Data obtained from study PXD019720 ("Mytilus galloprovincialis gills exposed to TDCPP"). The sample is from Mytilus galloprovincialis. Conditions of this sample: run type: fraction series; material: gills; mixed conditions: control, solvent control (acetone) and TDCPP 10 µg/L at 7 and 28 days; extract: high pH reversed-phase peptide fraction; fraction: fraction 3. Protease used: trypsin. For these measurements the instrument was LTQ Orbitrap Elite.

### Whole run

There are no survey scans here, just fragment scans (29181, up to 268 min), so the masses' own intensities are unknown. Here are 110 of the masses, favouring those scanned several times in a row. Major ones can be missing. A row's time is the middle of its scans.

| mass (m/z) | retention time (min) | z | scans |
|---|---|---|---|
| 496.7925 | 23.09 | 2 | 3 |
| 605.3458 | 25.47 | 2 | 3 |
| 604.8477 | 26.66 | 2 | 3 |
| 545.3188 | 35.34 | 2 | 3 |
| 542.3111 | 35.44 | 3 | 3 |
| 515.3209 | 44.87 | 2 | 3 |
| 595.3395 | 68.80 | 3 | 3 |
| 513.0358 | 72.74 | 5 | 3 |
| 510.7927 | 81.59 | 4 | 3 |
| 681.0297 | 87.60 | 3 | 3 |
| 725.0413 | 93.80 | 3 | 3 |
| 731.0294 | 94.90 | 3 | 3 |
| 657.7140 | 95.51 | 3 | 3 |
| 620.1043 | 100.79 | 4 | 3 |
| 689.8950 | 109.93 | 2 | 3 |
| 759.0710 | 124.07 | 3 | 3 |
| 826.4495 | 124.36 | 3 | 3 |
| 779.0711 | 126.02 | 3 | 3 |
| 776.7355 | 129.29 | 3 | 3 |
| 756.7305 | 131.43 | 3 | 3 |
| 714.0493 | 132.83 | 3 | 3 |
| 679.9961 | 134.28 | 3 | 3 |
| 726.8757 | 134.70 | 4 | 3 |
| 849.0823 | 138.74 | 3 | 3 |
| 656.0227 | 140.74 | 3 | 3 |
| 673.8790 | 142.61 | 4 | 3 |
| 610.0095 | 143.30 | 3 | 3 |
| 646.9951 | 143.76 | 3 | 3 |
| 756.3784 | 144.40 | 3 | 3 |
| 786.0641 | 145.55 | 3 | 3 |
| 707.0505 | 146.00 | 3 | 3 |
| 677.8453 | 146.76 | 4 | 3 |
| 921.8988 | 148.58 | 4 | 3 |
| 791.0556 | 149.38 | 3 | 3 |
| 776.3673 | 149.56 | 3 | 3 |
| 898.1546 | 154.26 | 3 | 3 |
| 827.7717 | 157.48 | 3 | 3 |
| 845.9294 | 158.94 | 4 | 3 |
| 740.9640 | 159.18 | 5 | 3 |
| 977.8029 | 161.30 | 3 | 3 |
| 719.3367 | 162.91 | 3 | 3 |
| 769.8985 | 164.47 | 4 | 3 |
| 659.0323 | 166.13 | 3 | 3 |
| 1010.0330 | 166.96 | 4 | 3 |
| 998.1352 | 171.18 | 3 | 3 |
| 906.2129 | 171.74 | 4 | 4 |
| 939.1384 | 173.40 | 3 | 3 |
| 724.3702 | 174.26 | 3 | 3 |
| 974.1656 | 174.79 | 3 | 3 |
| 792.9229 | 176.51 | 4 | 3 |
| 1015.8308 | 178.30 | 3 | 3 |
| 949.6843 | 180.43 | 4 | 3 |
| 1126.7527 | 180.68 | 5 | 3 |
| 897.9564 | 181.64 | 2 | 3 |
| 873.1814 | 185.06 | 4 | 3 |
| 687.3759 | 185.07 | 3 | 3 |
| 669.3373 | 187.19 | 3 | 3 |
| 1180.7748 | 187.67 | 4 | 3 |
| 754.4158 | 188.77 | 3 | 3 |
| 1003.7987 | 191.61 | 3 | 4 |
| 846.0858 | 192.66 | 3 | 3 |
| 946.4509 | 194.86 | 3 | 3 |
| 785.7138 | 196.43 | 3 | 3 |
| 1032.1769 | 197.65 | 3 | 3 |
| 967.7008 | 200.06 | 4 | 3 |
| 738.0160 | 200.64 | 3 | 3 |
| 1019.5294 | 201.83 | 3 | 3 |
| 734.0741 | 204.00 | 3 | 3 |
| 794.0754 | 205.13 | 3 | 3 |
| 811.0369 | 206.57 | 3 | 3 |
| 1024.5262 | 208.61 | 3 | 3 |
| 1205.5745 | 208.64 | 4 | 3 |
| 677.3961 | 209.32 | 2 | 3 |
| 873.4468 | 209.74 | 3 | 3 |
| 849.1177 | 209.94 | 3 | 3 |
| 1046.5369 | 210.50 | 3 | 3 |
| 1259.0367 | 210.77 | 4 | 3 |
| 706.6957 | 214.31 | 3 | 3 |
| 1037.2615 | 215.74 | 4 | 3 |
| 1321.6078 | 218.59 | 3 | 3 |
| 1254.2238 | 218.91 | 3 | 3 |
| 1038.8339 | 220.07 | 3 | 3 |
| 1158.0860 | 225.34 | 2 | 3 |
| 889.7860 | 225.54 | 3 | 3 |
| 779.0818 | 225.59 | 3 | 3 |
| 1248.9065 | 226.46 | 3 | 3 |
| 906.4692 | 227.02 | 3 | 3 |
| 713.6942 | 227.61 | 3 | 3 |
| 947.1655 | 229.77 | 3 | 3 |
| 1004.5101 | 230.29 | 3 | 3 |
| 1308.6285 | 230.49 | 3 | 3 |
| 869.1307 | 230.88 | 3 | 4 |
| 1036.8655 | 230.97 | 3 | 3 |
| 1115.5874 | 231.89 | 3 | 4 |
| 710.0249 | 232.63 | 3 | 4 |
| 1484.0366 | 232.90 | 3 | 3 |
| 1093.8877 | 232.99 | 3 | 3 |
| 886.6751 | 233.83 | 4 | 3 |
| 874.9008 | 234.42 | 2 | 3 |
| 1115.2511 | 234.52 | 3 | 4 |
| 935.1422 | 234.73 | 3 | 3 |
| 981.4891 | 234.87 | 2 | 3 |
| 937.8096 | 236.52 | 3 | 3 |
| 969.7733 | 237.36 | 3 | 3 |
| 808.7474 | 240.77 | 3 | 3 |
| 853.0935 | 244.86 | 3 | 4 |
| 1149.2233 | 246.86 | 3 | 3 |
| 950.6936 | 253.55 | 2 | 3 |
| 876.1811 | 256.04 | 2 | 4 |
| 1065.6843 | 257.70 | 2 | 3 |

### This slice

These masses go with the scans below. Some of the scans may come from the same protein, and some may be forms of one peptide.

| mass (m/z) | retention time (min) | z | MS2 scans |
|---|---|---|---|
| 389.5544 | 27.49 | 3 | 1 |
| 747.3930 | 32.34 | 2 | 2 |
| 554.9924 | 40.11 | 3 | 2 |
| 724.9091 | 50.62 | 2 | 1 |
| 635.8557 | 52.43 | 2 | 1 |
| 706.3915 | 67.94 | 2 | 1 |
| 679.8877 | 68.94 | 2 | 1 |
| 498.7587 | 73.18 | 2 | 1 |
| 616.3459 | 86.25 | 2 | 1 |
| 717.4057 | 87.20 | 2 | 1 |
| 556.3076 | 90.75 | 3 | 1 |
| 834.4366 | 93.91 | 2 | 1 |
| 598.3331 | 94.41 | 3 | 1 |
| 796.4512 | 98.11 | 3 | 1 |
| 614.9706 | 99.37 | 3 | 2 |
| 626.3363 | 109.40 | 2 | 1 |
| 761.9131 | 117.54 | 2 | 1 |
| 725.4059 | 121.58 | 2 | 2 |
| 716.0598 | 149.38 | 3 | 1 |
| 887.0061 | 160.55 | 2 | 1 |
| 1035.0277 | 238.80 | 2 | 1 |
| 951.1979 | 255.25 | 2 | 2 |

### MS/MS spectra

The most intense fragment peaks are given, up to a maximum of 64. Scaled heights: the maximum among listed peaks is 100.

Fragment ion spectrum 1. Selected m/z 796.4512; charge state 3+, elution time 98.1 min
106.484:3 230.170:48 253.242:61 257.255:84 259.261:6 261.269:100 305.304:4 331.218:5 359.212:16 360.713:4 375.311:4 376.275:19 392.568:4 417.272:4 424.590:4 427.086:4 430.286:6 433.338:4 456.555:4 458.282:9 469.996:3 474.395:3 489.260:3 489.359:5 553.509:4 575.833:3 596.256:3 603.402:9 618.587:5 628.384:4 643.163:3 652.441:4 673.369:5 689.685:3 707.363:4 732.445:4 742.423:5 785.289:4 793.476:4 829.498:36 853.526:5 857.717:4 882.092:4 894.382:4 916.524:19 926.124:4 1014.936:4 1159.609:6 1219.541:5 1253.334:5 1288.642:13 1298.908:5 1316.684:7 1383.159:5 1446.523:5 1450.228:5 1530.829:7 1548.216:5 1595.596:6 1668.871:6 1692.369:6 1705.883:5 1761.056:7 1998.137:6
First choice: [TMT6plex]-EVLGNK[TMT6plex]ENESPENIK[TMT6plex]
ID confidence: 99%
From: Molecular chaperone DnaK (MGAL_10B029984, A0A8B6FW92)
Matched peaks:
  230.17 whole tag
  829.50 y5
  916.52 y6
  376.28 y1
  359.21 b1
  1288.64 y9
  458.28 b2
  603.40 y3
  430.29 a2
  1159.61 y8
  489.36 y2
  331.22 a1
  742.42 b5
  732.45 y4
  628.38 b4

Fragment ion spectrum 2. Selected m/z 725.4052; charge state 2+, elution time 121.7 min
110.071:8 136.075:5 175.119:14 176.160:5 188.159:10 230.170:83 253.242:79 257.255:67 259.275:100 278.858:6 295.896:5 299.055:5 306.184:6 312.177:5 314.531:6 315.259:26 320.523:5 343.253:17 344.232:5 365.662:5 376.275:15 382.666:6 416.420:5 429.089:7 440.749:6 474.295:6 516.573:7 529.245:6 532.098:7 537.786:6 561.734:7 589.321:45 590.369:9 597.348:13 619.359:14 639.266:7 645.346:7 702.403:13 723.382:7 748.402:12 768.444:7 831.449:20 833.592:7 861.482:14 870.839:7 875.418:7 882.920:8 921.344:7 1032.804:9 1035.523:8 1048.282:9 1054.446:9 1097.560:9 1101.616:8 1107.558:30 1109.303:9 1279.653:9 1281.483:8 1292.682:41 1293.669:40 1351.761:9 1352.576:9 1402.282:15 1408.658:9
First choice: [TMT6plex]-IMDIEEGGK[TMT6plex]
ID confidence: 99%
From: Vacuolar protein sorting-associated protein 13A/C (MGAL_10B070249, A0A8B6GML2)
Matched peaks:
  230.17 whole tag
  589.32 b3
  1107.56 y8
  315.26 a1
  831.45 b5
  343.25 b1
  376.28 y1
  861.48 y6
  619.36 y4
  702.40 b4
  748.40 y5
  474.30 b2

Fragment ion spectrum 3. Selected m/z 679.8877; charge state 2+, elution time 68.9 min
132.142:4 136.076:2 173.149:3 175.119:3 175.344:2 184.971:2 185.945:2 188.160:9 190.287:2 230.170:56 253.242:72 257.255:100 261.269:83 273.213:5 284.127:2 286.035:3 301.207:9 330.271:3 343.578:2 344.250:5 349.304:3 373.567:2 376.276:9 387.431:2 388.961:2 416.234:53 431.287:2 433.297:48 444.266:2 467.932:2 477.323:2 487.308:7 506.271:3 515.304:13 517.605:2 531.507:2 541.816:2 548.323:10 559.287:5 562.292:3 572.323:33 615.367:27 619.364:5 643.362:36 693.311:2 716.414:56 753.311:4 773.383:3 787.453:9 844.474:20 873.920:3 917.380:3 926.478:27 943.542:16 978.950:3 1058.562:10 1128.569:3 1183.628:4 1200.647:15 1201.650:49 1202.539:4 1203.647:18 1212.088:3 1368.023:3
First choice: [TMT6plex]-ADVGAPADGK[TMT6plex]
ID confidence: 99%
From: Small subunit ribosomal protein S10e (MGAL_10B009147, A0A8B6F519)
Matched peaks:
  716.41 y5
  230.17 whole tag
  416.23 b2
  433.30 y2
  643.36 b5
  572.32 b4
  926.48 b8
  615.37 a5
  844.47 y7
  943.54 y8
  515.30 b3
  548.32 y3
  1058.56 y9
  376.28 y1
  301.21 b1
  787.45 y6
  487.31 a3
  273.21 a1
  619.36 y4

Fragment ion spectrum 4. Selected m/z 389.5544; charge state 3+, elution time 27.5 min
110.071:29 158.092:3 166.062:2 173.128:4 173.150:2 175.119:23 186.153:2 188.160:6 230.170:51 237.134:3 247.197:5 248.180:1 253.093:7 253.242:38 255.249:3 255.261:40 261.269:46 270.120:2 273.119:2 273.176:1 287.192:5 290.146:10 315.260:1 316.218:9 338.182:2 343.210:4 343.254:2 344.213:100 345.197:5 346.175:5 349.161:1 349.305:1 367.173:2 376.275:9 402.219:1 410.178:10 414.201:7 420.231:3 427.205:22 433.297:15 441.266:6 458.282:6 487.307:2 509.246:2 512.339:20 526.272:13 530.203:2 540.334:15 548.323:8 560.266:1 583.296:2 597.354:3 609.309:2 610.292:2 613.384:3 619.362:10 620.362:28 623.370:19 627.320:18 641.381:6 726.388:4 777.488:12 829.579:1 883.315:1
First choice: [TMT6plex]-GGPVTVHDR
ID confidence: 99%
From: VWFA domain-containing protein (MGAL_10B045153, A0A8B6F364)
Matched peaks:
  344.21 b2
  230.17 whole tag
  110.07 imm. H
  175.12 y1
  427.21 y3
  512.34 a4
  623.37 b5-18
  627.32 y5
  540.33 b4
  526.27 y4
  410.18 y3-17
  290.15 y2
  316.22 a2
  253.09 HD internal
  641.38 b5
  441.27 b3
  287.19 b1
  726.39 y6
  158.09 y1-17
  237.13 VH internal
  613.38 a5
  338.18 TVH internal
  509.25 y4-17
  609.31 y5-18
  610.29 y5-17
  273.12 y2-17

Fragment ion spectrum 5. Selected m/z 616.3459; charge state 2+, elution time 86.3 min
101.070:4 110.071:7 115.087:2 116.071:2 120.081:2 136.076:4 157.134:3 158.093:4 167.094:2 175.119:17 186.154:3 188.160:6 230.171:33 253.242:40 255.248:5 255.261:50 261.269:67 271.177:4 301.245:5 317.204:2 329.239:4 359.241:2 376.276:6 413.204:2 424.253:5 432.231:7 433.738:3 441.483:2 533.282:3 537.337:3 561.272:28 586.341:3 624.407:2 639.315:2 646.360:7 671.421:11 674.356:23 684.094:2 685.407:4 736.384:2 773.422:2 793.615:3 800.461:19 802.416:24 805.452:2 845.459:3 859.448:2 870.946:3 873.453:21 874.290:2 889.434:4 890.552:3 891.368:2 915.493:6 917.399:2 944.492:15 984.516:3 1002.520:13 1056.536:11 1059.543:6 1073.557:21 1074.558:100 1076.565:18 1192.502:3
First choice: [TMT6plex]-SDEIQAAIR
ID confidence: 99%
From: Large subunit ribosomal protein L4e (MGAL_10B017633, A0A8B6BT14)
Matched peaks:
  230.17 whole tag
  561.27 b3
  802.42 b5
  674.36 b4
  873.45 b6
  800.46 y7
  175.12 y1
  944.49 b7
  671.42 y6
  646.36 a4
  432.23 b2
  915.49 y8
  101.07 imm. Q
  271.18 y2-17
  158.09 y1-17
  845.46 a6
  533.28 a3
  317.20 b1
  359.24 y3

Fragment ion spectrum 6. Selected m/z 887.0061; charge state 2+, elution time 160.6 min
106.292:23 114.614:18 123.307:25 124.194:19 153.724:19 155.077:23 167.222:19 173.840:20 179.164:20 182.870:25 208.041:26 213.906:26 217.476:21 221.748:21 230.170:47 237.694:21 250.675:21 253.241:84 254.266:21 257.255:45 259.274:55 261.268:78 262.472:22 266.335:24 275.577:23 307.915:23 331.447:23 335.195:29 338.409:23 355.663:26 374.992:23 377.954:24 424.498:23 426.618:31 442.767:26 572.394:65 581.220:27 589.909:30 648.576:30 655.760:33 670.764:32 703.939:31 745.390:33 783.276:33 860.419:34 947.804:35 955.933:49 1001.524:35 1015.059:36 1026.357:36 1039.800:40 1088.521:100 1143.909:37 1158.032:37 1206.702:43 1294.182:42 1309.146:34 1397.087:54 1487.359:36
First choice: [TMT6plex]-ESALDDLDLPVK[TMT6plex]
ID confidence: 90%
From: Vacuolar protein sorting-associated protein 13A/C (MGAL_10B070249, A0A8B6GML2)
Matched peaks:
  1088.52 b8
  572.39 y3
  230.17 whole tag
  860.42 b6
  745.39 b5

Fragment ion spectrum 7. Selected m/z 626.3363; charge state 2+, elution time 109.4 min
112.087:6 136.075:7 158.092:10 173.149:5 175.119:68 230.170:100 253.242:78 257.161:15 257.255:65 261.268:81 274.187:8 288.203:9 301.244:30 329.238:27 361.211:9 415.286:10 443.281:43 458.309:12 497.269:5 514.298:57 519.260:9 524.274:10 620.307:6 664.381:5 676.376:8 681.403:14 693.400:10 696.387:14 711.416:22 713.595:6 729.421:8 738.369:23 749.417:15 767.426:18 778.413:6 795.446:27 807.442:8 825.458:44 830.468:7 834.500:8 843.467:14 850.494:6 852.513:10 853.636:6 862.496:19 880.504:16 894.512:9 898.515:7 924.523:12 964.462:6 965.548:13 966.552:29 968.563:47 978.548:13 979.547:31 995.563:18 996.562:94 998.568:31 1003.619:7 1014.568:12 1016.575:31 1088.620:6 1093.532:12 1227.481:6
First choice: [TMT6plex]-MYVDPEIR
ID confidence: 90%
From: non-specific serine/threonine protein kinase (MGAL_10B038689, A0A8B6E8L2)
Matched peaks:
  230.17 whole tag
  175.12 y1
  514.30 y4
  738.37 b4
  524.27 b2
  158.09 y1-17
  361.21 b1
  288.20 y2
  136.08 imm. Y
  112.09 imm. R-17
  964.46 b6
  497.27 y4-17

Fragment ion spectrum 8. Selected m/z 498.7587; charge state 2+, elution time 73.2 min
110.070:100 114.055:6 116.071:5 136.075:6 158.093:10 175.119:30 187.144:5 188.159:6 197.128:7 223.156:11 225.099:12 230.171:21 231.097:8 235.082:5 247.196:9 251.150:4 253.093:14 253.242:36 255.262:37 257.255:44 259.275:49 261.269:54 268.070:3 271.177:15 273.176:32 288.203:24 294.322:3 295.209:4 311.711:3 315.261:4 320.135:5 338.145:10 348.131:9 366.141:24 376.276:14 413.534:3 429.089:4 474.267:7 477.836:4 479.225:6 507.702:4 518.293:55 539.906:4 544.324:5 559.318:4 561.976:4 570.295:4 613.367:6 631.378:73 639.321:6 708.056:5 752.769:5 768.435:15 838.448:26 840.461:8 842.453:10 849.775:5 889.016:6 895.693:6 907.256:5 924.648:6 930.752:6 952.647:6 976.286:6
First choice: [Acetyl]-ADHITELR
ID confidence: 99%
From: EF-hand domain-containing protein (MGAL_10B037104, A0A8B6C7W5)
Matched peaks:
  110.07 imm. H
  631.38 y5
  518.29 y4
  175.12 y1
  366.14 b3
  288.20 y2
  271.18 y2-17
  768.44 y6
  253.09 DH internal
  225.10 DH-28 internal
  223.16 HI-28 internal
  158.09 y1-17
  338.15 a3
  348.13 b3-18
  231.10 TE internal
  613.37 y5-18
  114.06 b1
  479.23 b4
  251.15 HI internal

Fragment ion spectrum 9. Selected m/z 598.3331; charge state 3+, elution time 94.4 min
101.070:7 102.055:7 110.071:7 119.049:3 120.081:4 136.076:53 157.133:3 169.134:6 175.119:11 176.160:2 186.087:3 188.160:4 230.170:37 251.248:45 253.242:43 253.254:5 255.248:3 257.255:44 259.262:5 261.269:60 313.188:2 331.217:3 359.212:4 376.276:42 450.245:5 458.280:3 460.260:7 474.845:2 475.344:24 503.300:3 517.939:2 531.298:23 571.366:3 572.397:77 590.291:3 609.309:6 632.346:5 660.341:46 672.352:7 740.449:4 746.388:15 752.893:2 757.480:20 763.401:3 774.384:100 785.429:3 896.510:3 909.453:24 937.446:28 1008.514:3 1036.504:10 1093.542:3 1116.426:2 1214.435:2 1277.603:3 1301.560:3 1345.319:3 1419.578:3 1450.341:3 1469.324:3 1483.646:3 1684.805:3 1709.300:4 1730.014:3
First choice: [TMT6plex]-ETAENYVGQPVK[TMT6plex]
ID confidence: 99%
From: Molecular chaperone DnaK (MGAL_10B029984, A0A8B6FW92)
Matched peaks:
  774.38 b5
  572.40 y3
  136.08 imm. Y
  660.34 b4
  376.28 y1
  230.17 whole tag
  937.45 b6
  475.34 y2
  909.45 a6
  531.30 b3
  757.48 y5
  746.39 a5
  101.07 imm. Q
  460.26 b2
  102.06 imm. E
  632.35 a4
  359.21 b1
  740.45 y5-17
  1093.54 b8
  503.30 a3
  186.09 GQ internal
  331.22 a1

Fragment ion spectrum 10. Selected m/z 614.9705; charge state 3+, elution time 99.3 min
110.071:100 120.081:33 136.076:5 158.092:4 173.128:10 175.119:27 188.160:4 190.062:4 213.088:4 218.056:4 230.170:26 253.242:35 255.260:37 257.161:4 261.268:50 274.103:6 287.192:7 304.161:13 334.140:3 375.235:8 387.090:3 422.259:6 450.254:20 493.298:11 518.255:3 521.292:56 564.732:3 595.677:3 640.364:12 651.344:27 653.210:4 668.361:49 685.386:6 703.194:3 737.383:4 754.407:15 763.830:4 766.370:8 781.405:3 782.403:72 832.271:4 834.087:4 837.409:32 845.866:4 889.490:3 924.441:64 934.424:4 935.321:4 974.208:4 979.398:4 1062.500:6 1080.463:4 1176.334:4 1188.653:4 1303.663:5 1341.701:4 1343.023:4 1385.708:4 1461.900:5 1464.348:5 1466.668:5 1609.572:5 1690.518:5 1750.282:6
First choice: [TMT6plex]-GYAFNHSADFETVR
ID confidence: 99%
From: Actin-related protein 2 (MGAL_10B061565, A0A8B6EGI0)
Matched peaks:
  110.07 imm. H
  782.40 b5
  924.44 y8
  521.29 b3
  668.36 b4
  120.08 imm. F
  837.41 y7
  175.12 y1
  651.34 y5
  230.17 whole tag
  450.25 b2
  754.41 a5
  640.36 a4
  493.30 a3
  766.37 y6
  375.24 y3
  287.19 b1
  422.26 a2
  274.10 SAD internal
  136.08 imm. Y
  257.16 y2-17
  158.09 y1-17
  334.14 ADF internal

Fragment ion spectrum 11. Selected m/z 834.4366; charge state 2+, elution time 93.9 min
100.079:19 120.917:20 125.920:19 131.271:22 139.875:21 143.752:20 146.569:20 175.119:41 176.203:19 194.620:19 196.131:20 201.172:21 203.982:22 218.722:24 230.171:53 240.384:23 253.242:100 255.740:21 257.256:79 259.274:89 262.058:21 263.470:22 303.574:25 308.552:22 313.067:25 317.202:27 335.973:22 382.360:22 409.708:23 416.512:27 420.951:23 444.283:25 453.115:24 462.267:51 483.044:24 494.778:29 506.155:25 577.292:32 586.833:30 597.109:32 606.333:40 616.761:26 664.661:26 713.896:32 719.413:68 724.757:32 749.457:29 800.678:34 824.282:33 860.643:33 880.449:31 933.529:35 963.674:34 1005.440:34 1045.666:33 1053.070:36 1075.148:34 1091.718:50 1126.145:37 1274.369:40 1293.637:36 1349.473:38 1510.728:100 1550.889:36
First choice: [TMT6plex]-STTSLAVSDDSLSR
ID confidence: 90%
From: Formin-binding protein 1 (MGAL_10B045185, A0A8B6GB63)
Matched peaks:
  719.41 b5
  230.17 whole tag
  462.27 y4
  175.12 y1
  606.33 b4
  1293.64 b11
  577.29 y5
  317.20 b1

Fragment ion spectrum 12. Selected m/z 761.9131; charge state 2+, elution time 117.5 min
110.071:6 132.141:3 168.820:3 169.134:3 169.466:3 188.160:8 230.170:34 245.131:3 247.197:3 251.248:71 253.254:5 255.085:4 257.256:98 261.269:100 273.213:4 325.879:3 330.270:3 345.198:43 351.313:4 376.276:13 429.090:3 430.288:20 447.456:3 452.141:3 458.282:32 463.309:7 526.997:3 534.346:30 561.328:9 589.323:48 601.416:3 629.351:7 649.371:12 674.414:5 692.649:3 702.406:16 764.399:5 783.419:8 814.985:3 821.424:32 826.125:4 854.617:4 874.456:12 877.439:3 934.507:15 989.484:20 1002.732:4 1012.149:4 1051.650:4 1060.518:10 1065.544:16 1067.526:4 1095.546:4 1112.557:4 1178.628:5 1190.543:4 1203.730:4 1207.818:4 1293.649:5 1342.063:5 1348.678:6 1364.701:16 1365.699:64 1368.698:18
First choice: [TMT6plex]-DLMIGDDASK[TMT6plex]
ID confidence: 99%
From: Actin-related protein 2 (MGAL_10B061565, A0A8B6EGI0)
Matched peaks:
  589.32 b3
  345.20 b1
  230.17 whole tag
  458.28 b2
  821.42 y6
  534.35 y3
  989.48 b7
  430.29 a2
  702.41 b4
  1065.54 y8
  934.51 y7
  376.28 y1
  649.37 y4
  874.46 b6
  1060.52 b8
  561.33 a3
  463.31 y2
  764.40 y5
  674.41 a4
  1178.63 y9

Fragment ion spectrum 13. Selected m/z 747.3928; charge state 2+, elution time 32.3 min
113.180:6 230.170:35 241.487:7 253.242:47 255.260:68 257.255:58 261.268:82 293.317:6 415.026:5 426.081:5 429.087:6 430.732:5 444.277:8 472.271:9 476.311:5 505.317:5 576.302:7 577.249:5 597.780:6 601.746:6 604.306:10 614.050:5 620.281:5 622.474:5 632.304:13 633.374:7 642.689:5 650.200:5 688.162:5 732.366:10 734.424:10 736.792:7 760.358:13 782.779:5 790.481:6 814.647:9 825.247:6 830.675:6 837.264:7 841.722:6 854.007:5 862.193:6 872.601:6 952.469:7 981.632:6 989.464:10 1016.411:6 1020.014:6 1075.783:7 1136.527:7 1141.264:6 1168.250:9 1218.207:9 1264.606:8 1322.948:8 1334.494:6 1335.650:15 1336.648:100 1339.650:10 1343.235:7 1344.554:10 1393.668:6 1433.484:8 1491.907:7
First choice: [TMT6plex]-GGGAC[Carbamidomethyl]QTQEK[TMT6plex]
ID confidence: 90%
From: Ribose-5-phosphate isomerase (MGAL_10B033314, A0A8B6FAZ7)
Matched peaks:
  230.17 whole tag
  760.36 b6
  632.30 b5
  734.42 y4
  604.31 y9(2+)
  989.46 b8
  732.37 a6
  472.27 b4
  444.28 a4
  633.37 y3
  505.32 y2

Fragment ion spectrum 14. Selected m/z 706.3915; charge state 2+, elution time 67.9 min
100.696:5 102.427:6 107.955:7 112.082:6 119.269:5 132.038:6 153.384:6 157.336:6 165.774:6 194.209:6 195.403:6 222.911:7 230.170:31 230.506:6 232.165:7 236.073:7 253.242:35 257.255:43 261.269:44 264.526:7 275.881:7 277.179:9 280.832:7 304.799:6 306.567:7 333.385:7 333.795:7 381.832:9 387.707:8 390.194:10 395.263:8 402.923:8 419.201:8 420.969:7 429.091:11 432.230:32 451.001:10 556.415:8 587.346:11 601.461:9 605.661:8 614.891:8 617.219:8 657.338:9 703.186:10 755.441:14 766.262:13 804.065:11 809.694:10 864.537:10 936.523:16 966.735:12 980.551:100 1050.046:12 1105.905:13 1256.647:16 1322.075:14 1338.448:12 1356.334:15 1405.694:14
First choice: [TMT6plex]-SDPQPAITTPR
ID confidence: 30%
From: A-kinase anchor protein 2 C-terminal domain-containing protein (MGAL_10B064131, A0A8B6H5M6), if the peptide is right
Matched peaks:
  980.55 y9
  432.23 b2
  230.17 whole tag
  755.44 y7
  587.35 y5
  657.34 b4

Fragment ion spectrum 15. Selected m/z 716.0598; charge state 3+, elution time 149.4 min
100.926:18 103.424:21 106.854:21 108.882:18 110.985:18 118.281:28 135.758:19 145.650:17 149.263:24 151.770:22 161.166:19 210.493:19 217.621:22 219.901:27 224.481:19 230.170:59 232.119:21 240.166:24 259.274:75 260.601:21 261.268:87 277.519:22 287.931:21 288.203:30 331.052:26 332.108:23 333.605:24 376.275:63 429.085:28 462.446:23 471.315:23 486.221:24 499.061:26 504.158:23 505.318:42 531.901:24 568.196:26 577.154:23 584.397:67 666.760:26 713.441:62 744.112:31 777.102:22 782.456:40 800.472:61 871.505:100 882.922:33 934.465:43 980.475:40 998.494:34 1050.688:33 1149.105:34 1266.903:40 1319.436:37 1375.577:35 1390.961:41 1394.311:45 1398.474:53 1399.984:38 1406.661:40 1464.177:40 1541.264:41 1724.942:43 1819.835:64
First choice: [TMT6plex]-QLLESAIEVDNAEEK[TMT6plex]
ID confidence: 99%
From: Uncharacterized protein (MGAL_10B088817, A0A8B6HEA1)
Matched peaks:
  871.51 b6
  584.40 b3
  376.28 y1
  713.44 b4
  800.47 b5
  230.17 whole tag
  934.47 y6
  505.32 y2
  782.46 b5-18
  471.32 b2

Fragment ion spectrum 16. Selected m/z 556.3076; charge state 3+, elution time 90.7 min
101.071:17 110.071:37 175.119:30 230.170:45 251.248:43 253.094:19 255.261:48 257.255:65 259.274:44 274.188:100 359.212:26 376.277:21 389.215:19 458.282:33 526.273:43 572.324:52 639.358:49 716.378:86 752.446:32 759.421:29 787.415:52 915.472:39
First choice: [TMT6plex]-EVNSGAQLLHDVR
ID confidence: 99%
From: Dynein heavy chain 1, cytosolic (MGAL_10B028898, A0A8B6BRE7)
Matched peaks:
  274.19 y2
  716.38 b5
  572.32 b3
  787.42 b6
  639.36 y5
  230.17 whole tag
  526.27 y4
  915.47 b7
  110.07 imm. H
  458.28 b2
  752.45 y6
  175.12 y1
  759.42 a6
  359.21 b1
  389.22 y3
  253.09 HD internal
  101.07 imm. Q

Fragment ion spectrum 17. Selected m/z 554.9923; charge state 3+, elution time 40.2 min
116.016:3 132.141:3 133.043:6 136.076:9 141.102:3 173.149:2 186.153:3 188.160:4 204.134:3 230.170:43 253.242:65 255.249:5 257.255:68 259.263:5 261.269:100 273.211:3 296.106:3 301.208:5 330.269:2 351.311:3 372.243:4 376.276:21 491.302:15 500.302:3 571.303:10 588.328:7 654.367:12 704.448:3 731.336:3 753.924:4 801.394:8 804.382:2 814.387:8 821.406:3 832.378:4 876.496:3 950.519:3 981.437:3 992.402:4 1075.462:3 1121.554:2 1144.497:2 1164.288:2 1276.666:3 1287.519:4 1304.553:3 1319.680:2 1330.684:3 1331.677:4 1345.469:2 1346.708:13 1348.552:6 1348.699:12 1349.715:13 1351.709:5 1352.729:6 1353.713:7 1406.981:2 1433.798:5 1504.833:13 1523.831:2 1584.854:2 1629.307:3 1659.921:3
First choice: [TMT6plex]-AAQEGDEK[TMT6plex]K[TMT6plex]
ID confidence: 90%
From: Vacuolar protein sorting-associated protein 13A/C (MGAL_10B070249, A0A8B6GML2)
Matched peaks:
  230.17 whole tag
  376.28 y1
  801.39 b6
  301.21 b1
  372.24 b2
  500.30 b3
  273.21 a1

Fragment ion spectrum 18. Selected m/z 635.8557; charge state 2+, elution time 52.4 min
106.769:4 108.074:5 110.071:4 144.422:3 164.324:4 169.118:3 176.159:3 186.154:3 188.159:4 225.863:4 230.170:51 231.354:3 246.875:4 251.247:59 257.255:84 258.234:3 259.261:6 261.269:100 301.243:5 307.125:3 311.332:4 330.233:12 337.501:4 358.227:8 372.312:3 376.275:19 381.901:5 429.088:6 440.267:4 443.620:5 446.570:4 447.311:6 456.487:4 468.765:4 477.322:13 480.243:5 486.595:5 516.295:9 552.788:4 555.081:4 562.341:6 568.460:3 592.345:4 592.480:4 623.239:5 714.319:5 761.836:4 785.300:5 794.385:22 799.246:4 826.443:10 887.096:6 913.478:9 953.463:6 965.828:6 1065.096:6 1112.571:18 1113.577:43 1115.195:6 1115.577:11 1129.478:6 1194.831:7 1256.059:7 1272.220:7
First choice: [TMT6plex]-QSAYDTK[TMT6plex]
ID confidence: 95%
From: non-specific serine/threonine protein kinase (MGAL_10B038689, A0A8B6E8L2)
Matched peaks:
  230.17 whole tag
  794.39 b5
  376.28 y1
  477.32 y2
  330.23 a1
  826.44 y5
  913.48 y6
  516.30 b3
  358.23 b1
  592.35 y3

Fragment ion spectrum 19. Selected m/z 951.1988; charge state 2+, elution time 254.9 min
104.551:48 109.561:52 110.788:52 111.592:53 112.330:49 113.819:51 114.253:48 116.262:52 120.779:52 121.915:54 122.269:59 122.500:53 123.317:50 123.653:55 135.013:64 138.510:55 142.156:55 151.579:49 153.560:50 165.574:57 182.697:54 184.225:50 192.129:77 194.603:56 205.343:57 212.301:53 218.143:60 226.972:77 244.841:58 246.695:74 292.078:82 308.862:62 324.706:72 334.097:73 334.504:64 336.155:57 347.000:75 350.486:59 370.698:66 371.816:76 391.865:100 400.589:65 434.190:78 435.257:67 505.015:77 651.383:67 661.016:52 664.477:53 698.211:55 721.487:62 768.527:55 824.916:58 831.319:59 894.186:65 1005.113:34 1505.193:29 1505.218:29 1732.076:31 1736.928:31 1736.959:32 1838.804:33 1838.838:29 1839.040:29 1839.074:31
First choice: not identified

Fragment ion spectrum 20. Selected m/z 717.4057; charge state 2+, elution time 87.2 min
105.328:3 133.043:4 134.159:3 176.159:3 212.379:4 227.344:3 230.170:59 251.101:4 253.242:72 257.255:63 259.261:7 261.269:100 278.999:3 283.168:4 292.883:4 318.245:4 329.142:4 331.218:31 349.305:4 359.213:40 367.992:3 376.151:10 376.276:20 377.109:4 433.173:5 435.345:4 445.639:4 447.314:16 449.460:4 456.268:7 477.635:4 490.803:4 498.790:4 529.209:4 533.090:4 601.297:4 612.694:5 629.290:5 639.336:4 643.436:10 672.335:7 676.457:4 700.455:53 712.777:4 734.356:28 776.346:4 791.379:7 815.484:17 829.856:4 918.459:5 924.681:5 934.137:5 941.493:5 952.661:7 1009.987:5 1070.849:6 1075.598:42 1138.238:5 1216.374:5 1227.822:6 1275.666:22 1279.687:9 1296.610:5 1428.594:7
First choice: [TMT6plex]-EPYDGPVAK[TMT6plex]
ID confidence: 99%
From: dihydropyrimidinase (MGAL_10B083983, A0A8B6H9E3)
Matched peaks:
  230.17 whole tag
  700.46 y5
  1075.60 y8
  359.21 b1
  331.22 a1
  734.36 b4
  376.28 y1
  815.48 y6
  447.31 y2
  643.44 y4
  376.15 PYD internal
  791.38 b5
  456.27 b2
  629.29 PYDGPV internal
  433.17 PYDG internal

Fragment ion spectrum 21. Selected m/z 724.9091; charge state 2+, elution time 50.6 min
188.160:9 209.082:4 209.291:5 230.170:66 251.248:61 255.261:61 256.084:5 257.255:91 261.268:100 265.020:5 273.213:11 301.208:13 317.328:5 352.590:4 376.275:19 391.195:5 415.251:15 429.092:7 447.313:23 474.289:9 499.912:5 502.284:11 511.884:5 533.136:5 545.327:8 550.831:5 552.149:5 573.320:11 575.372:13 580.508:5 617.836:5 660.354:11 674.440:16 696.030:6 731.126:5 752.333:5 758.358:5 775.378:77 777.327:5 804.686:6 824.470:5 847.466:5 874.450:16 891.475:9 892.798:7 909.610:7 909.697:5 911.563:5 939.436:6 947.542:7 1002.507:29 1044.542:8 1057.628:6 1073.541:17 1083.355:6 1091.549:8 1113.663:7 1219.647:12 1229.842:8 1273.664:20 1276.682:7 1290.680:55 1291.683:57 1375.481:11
First choice: [TMT6plex]-ANSASDVQAK[TMT6plex]
ID confidence: 99%
From: Transglutaminase C-terminal domain-containing protein (MGAL_10B033971, A0A8B6FG43)
Matched peaks:
  775.38 b6
  230.17 whole tag
  1002.51 b8
  447.31 y2
  376.28 y1
  1073.54 b9
  874.45 b7
  674.44 y4
  415.25 b2
  575.37 y3
  301.21 b1
  502.28 b3
  660.35 b5
  573.32 b4
  273.21 a1
  474.29 a3
  545.33 a4
  947.54 y7
  758.36 b6-17

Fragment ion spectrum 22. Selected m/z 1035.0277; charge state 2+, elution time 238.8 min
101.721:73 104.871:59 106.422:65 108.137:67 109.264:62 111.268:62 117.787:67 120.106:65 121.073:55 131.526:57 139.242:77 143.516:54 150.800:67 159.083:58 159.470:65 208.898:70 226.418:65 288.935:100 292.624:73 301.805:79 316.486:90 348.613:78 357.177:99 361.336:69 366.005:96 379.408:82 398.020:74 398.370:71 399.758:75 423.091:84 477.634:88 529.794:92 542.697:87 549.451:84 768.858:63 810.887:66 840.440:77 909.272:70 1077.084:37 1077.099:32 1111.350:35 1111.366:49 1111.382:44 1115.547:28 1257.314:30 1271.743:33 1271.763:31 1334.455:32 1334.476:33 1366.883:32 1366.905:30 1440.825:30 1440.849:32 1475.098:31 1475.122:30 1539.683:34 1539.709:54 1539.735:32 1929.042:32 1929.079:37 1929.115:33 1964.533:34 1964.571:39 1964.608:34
First choice: no reliable match

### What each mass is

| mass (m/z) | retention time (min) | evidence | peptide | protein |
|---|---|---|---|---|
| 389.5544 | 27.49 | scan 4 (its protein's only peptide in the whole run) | [TMT6plex]-GGPVTVHDR | VWFA domain-containing protein (A0A8B6F364) (rests on one peptide) |
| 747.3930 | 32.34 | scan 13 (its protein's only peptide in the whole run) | [TMT6plex]-GGGAC[Carbamidomethyl]QTQEK[TMT6plex] | Ribose-5-phosphate isomerase (A0A8B6FAZ7) (rests on one peptide) |
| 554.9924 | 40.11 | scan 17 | [TMT6plex]-AAQEGDEK[TMT6plex]K[TMT6plex] | Vacuolar protein sorting-associated protein 13A/C (A0A8B6GML2) |
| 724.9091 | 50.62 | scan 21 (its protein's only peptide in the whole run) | [TMT6plex]-ANSASDVQAK[TMT6plex] | Transglutaminase C-terminal domain-containing protein (A0A8B6FG43) (rests on one peptide) |
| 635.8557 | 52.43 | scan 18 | [TMT6plex]-QSAYDTK[TMT6plex] | non-specific serine/threonine protein kinase (A0A8B6E8L2) |
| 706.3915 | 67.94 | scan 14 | [TMT6plex]-SDPQPAITTPR (only a guess) | A-kinase anchor protein 2 C-terminal domain-containing protein (A0A8B6H5M6), if the peptide is right |
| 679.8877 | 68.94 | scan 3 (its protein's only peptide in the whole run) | [TMT6plex]-ADVGAPADGK[TMT6plex] | Small subunit ribosomal protein S10e (A0A8B6F519) (rests on one peptide) |
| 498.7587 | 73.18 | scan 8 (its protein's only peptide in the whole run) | [Acetyl]-ADHITELR | EF-hand domain-containing protein (A0A8B6C7W5) (rests on one peptide) |
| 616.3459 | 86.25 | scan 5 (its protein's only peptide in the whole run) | [TMT6plex]-SDEIQAAIR | Large subunit ribosomal protein L4e (A0A8B6BT14) (rests on one peptide) |
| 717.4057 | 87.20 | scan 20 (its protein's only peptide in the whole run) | [TMT6plex]-EPYDGPVAK[TMT6plex] | dihydropyrimidinase (A0A8B6H9E3) (rests on one peptide) |
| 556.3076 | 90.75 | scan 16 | [TMT6plex]-EVNSGAQLLHDVR | Dynein heavy chain 1, cytosolic (A0A8B6BRE7) |
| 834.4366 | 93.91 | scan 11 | [TMT6plex]-STTSLAVSDDSLSR | Formin-binding protein 1 (A0A8B6GB63) |
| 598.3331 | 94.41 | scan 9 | [TMT6plex]-ETAENYVGQPVK[TMT6plex] | Molecular chaperone DnaK (A0A8B6FW92) |
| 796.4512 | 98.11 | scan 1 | [TMT6plex]-EVLGNK[TMT6plex]ENESPENIK[TMT6plex] | Molecular chaperone DnaK (A0A8B6FW92) |
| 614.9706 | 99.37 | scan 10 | [TMT6plex]-GYAFNHSADFETVR | Actin-related protein 2 (A0A8B6EGI0) |
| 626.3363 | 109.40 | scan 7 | [TMT6plex]-MYVDPEIR | non-specific serine/threonine protein kinase (A0A8B6E8L2) |
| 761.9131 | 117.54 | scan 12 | [TMT6plex]-DLMIGDDASK[TMT6plex] | Actin-related protein 2 (A0A8B6EGI0) |
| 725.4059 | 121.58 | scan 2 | [TMT6plex]-IMDIEEGGK[TMT6plex] | Vacuolar protein sorting-associated protein 13A/C (A0A8B6GML2) |
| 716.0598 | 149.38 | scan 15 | [TMT6plex]-QLLESAIEVDNAEEK[TMT6plex] | Uncharacterized protein (A0A8B6HEA1) |
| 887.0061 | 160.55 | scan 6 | [TMT6plex]-ESALDDLDLPVK[TMT6plex] | Vacuolar protein sorting-associated protein 13A/C (A0A8B6GML2) |
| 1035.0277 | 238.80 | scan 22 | unknown | - |
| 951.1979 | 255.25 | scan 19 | unknown | - |

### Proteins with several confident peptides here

- Scans 1 and 9: 2 peptides of Molecular chaperone DnaK (MGAL_10B029984, A0A8B6FW92). These scans cover residues 174-185 and 618-632 of its 695 residues.
- Scans 2, 6 and 17: 3 peptides of Vacuolar protein sorting-associated protein 13A/C (MGAL_10B070249, A0A8B6GML2). These scans cover residues 45-56, 1117-1125 and 1943-1951 of its 2456 residues.
- Scans 7 and 18: 2 peptides of non-specific serine/threonine protein kinase (MGAL_10B038689, A0A8B6E8L2). These scans cover residues 21-28 and 198-204 of its 603 residues.
- Scans 10 and 12: 2 peptides of Actin-related protein 2 (MGAL_10B061565, A0A8B6EGI0). These scans cover residues 54-63 and 201-214 of its 394 residues.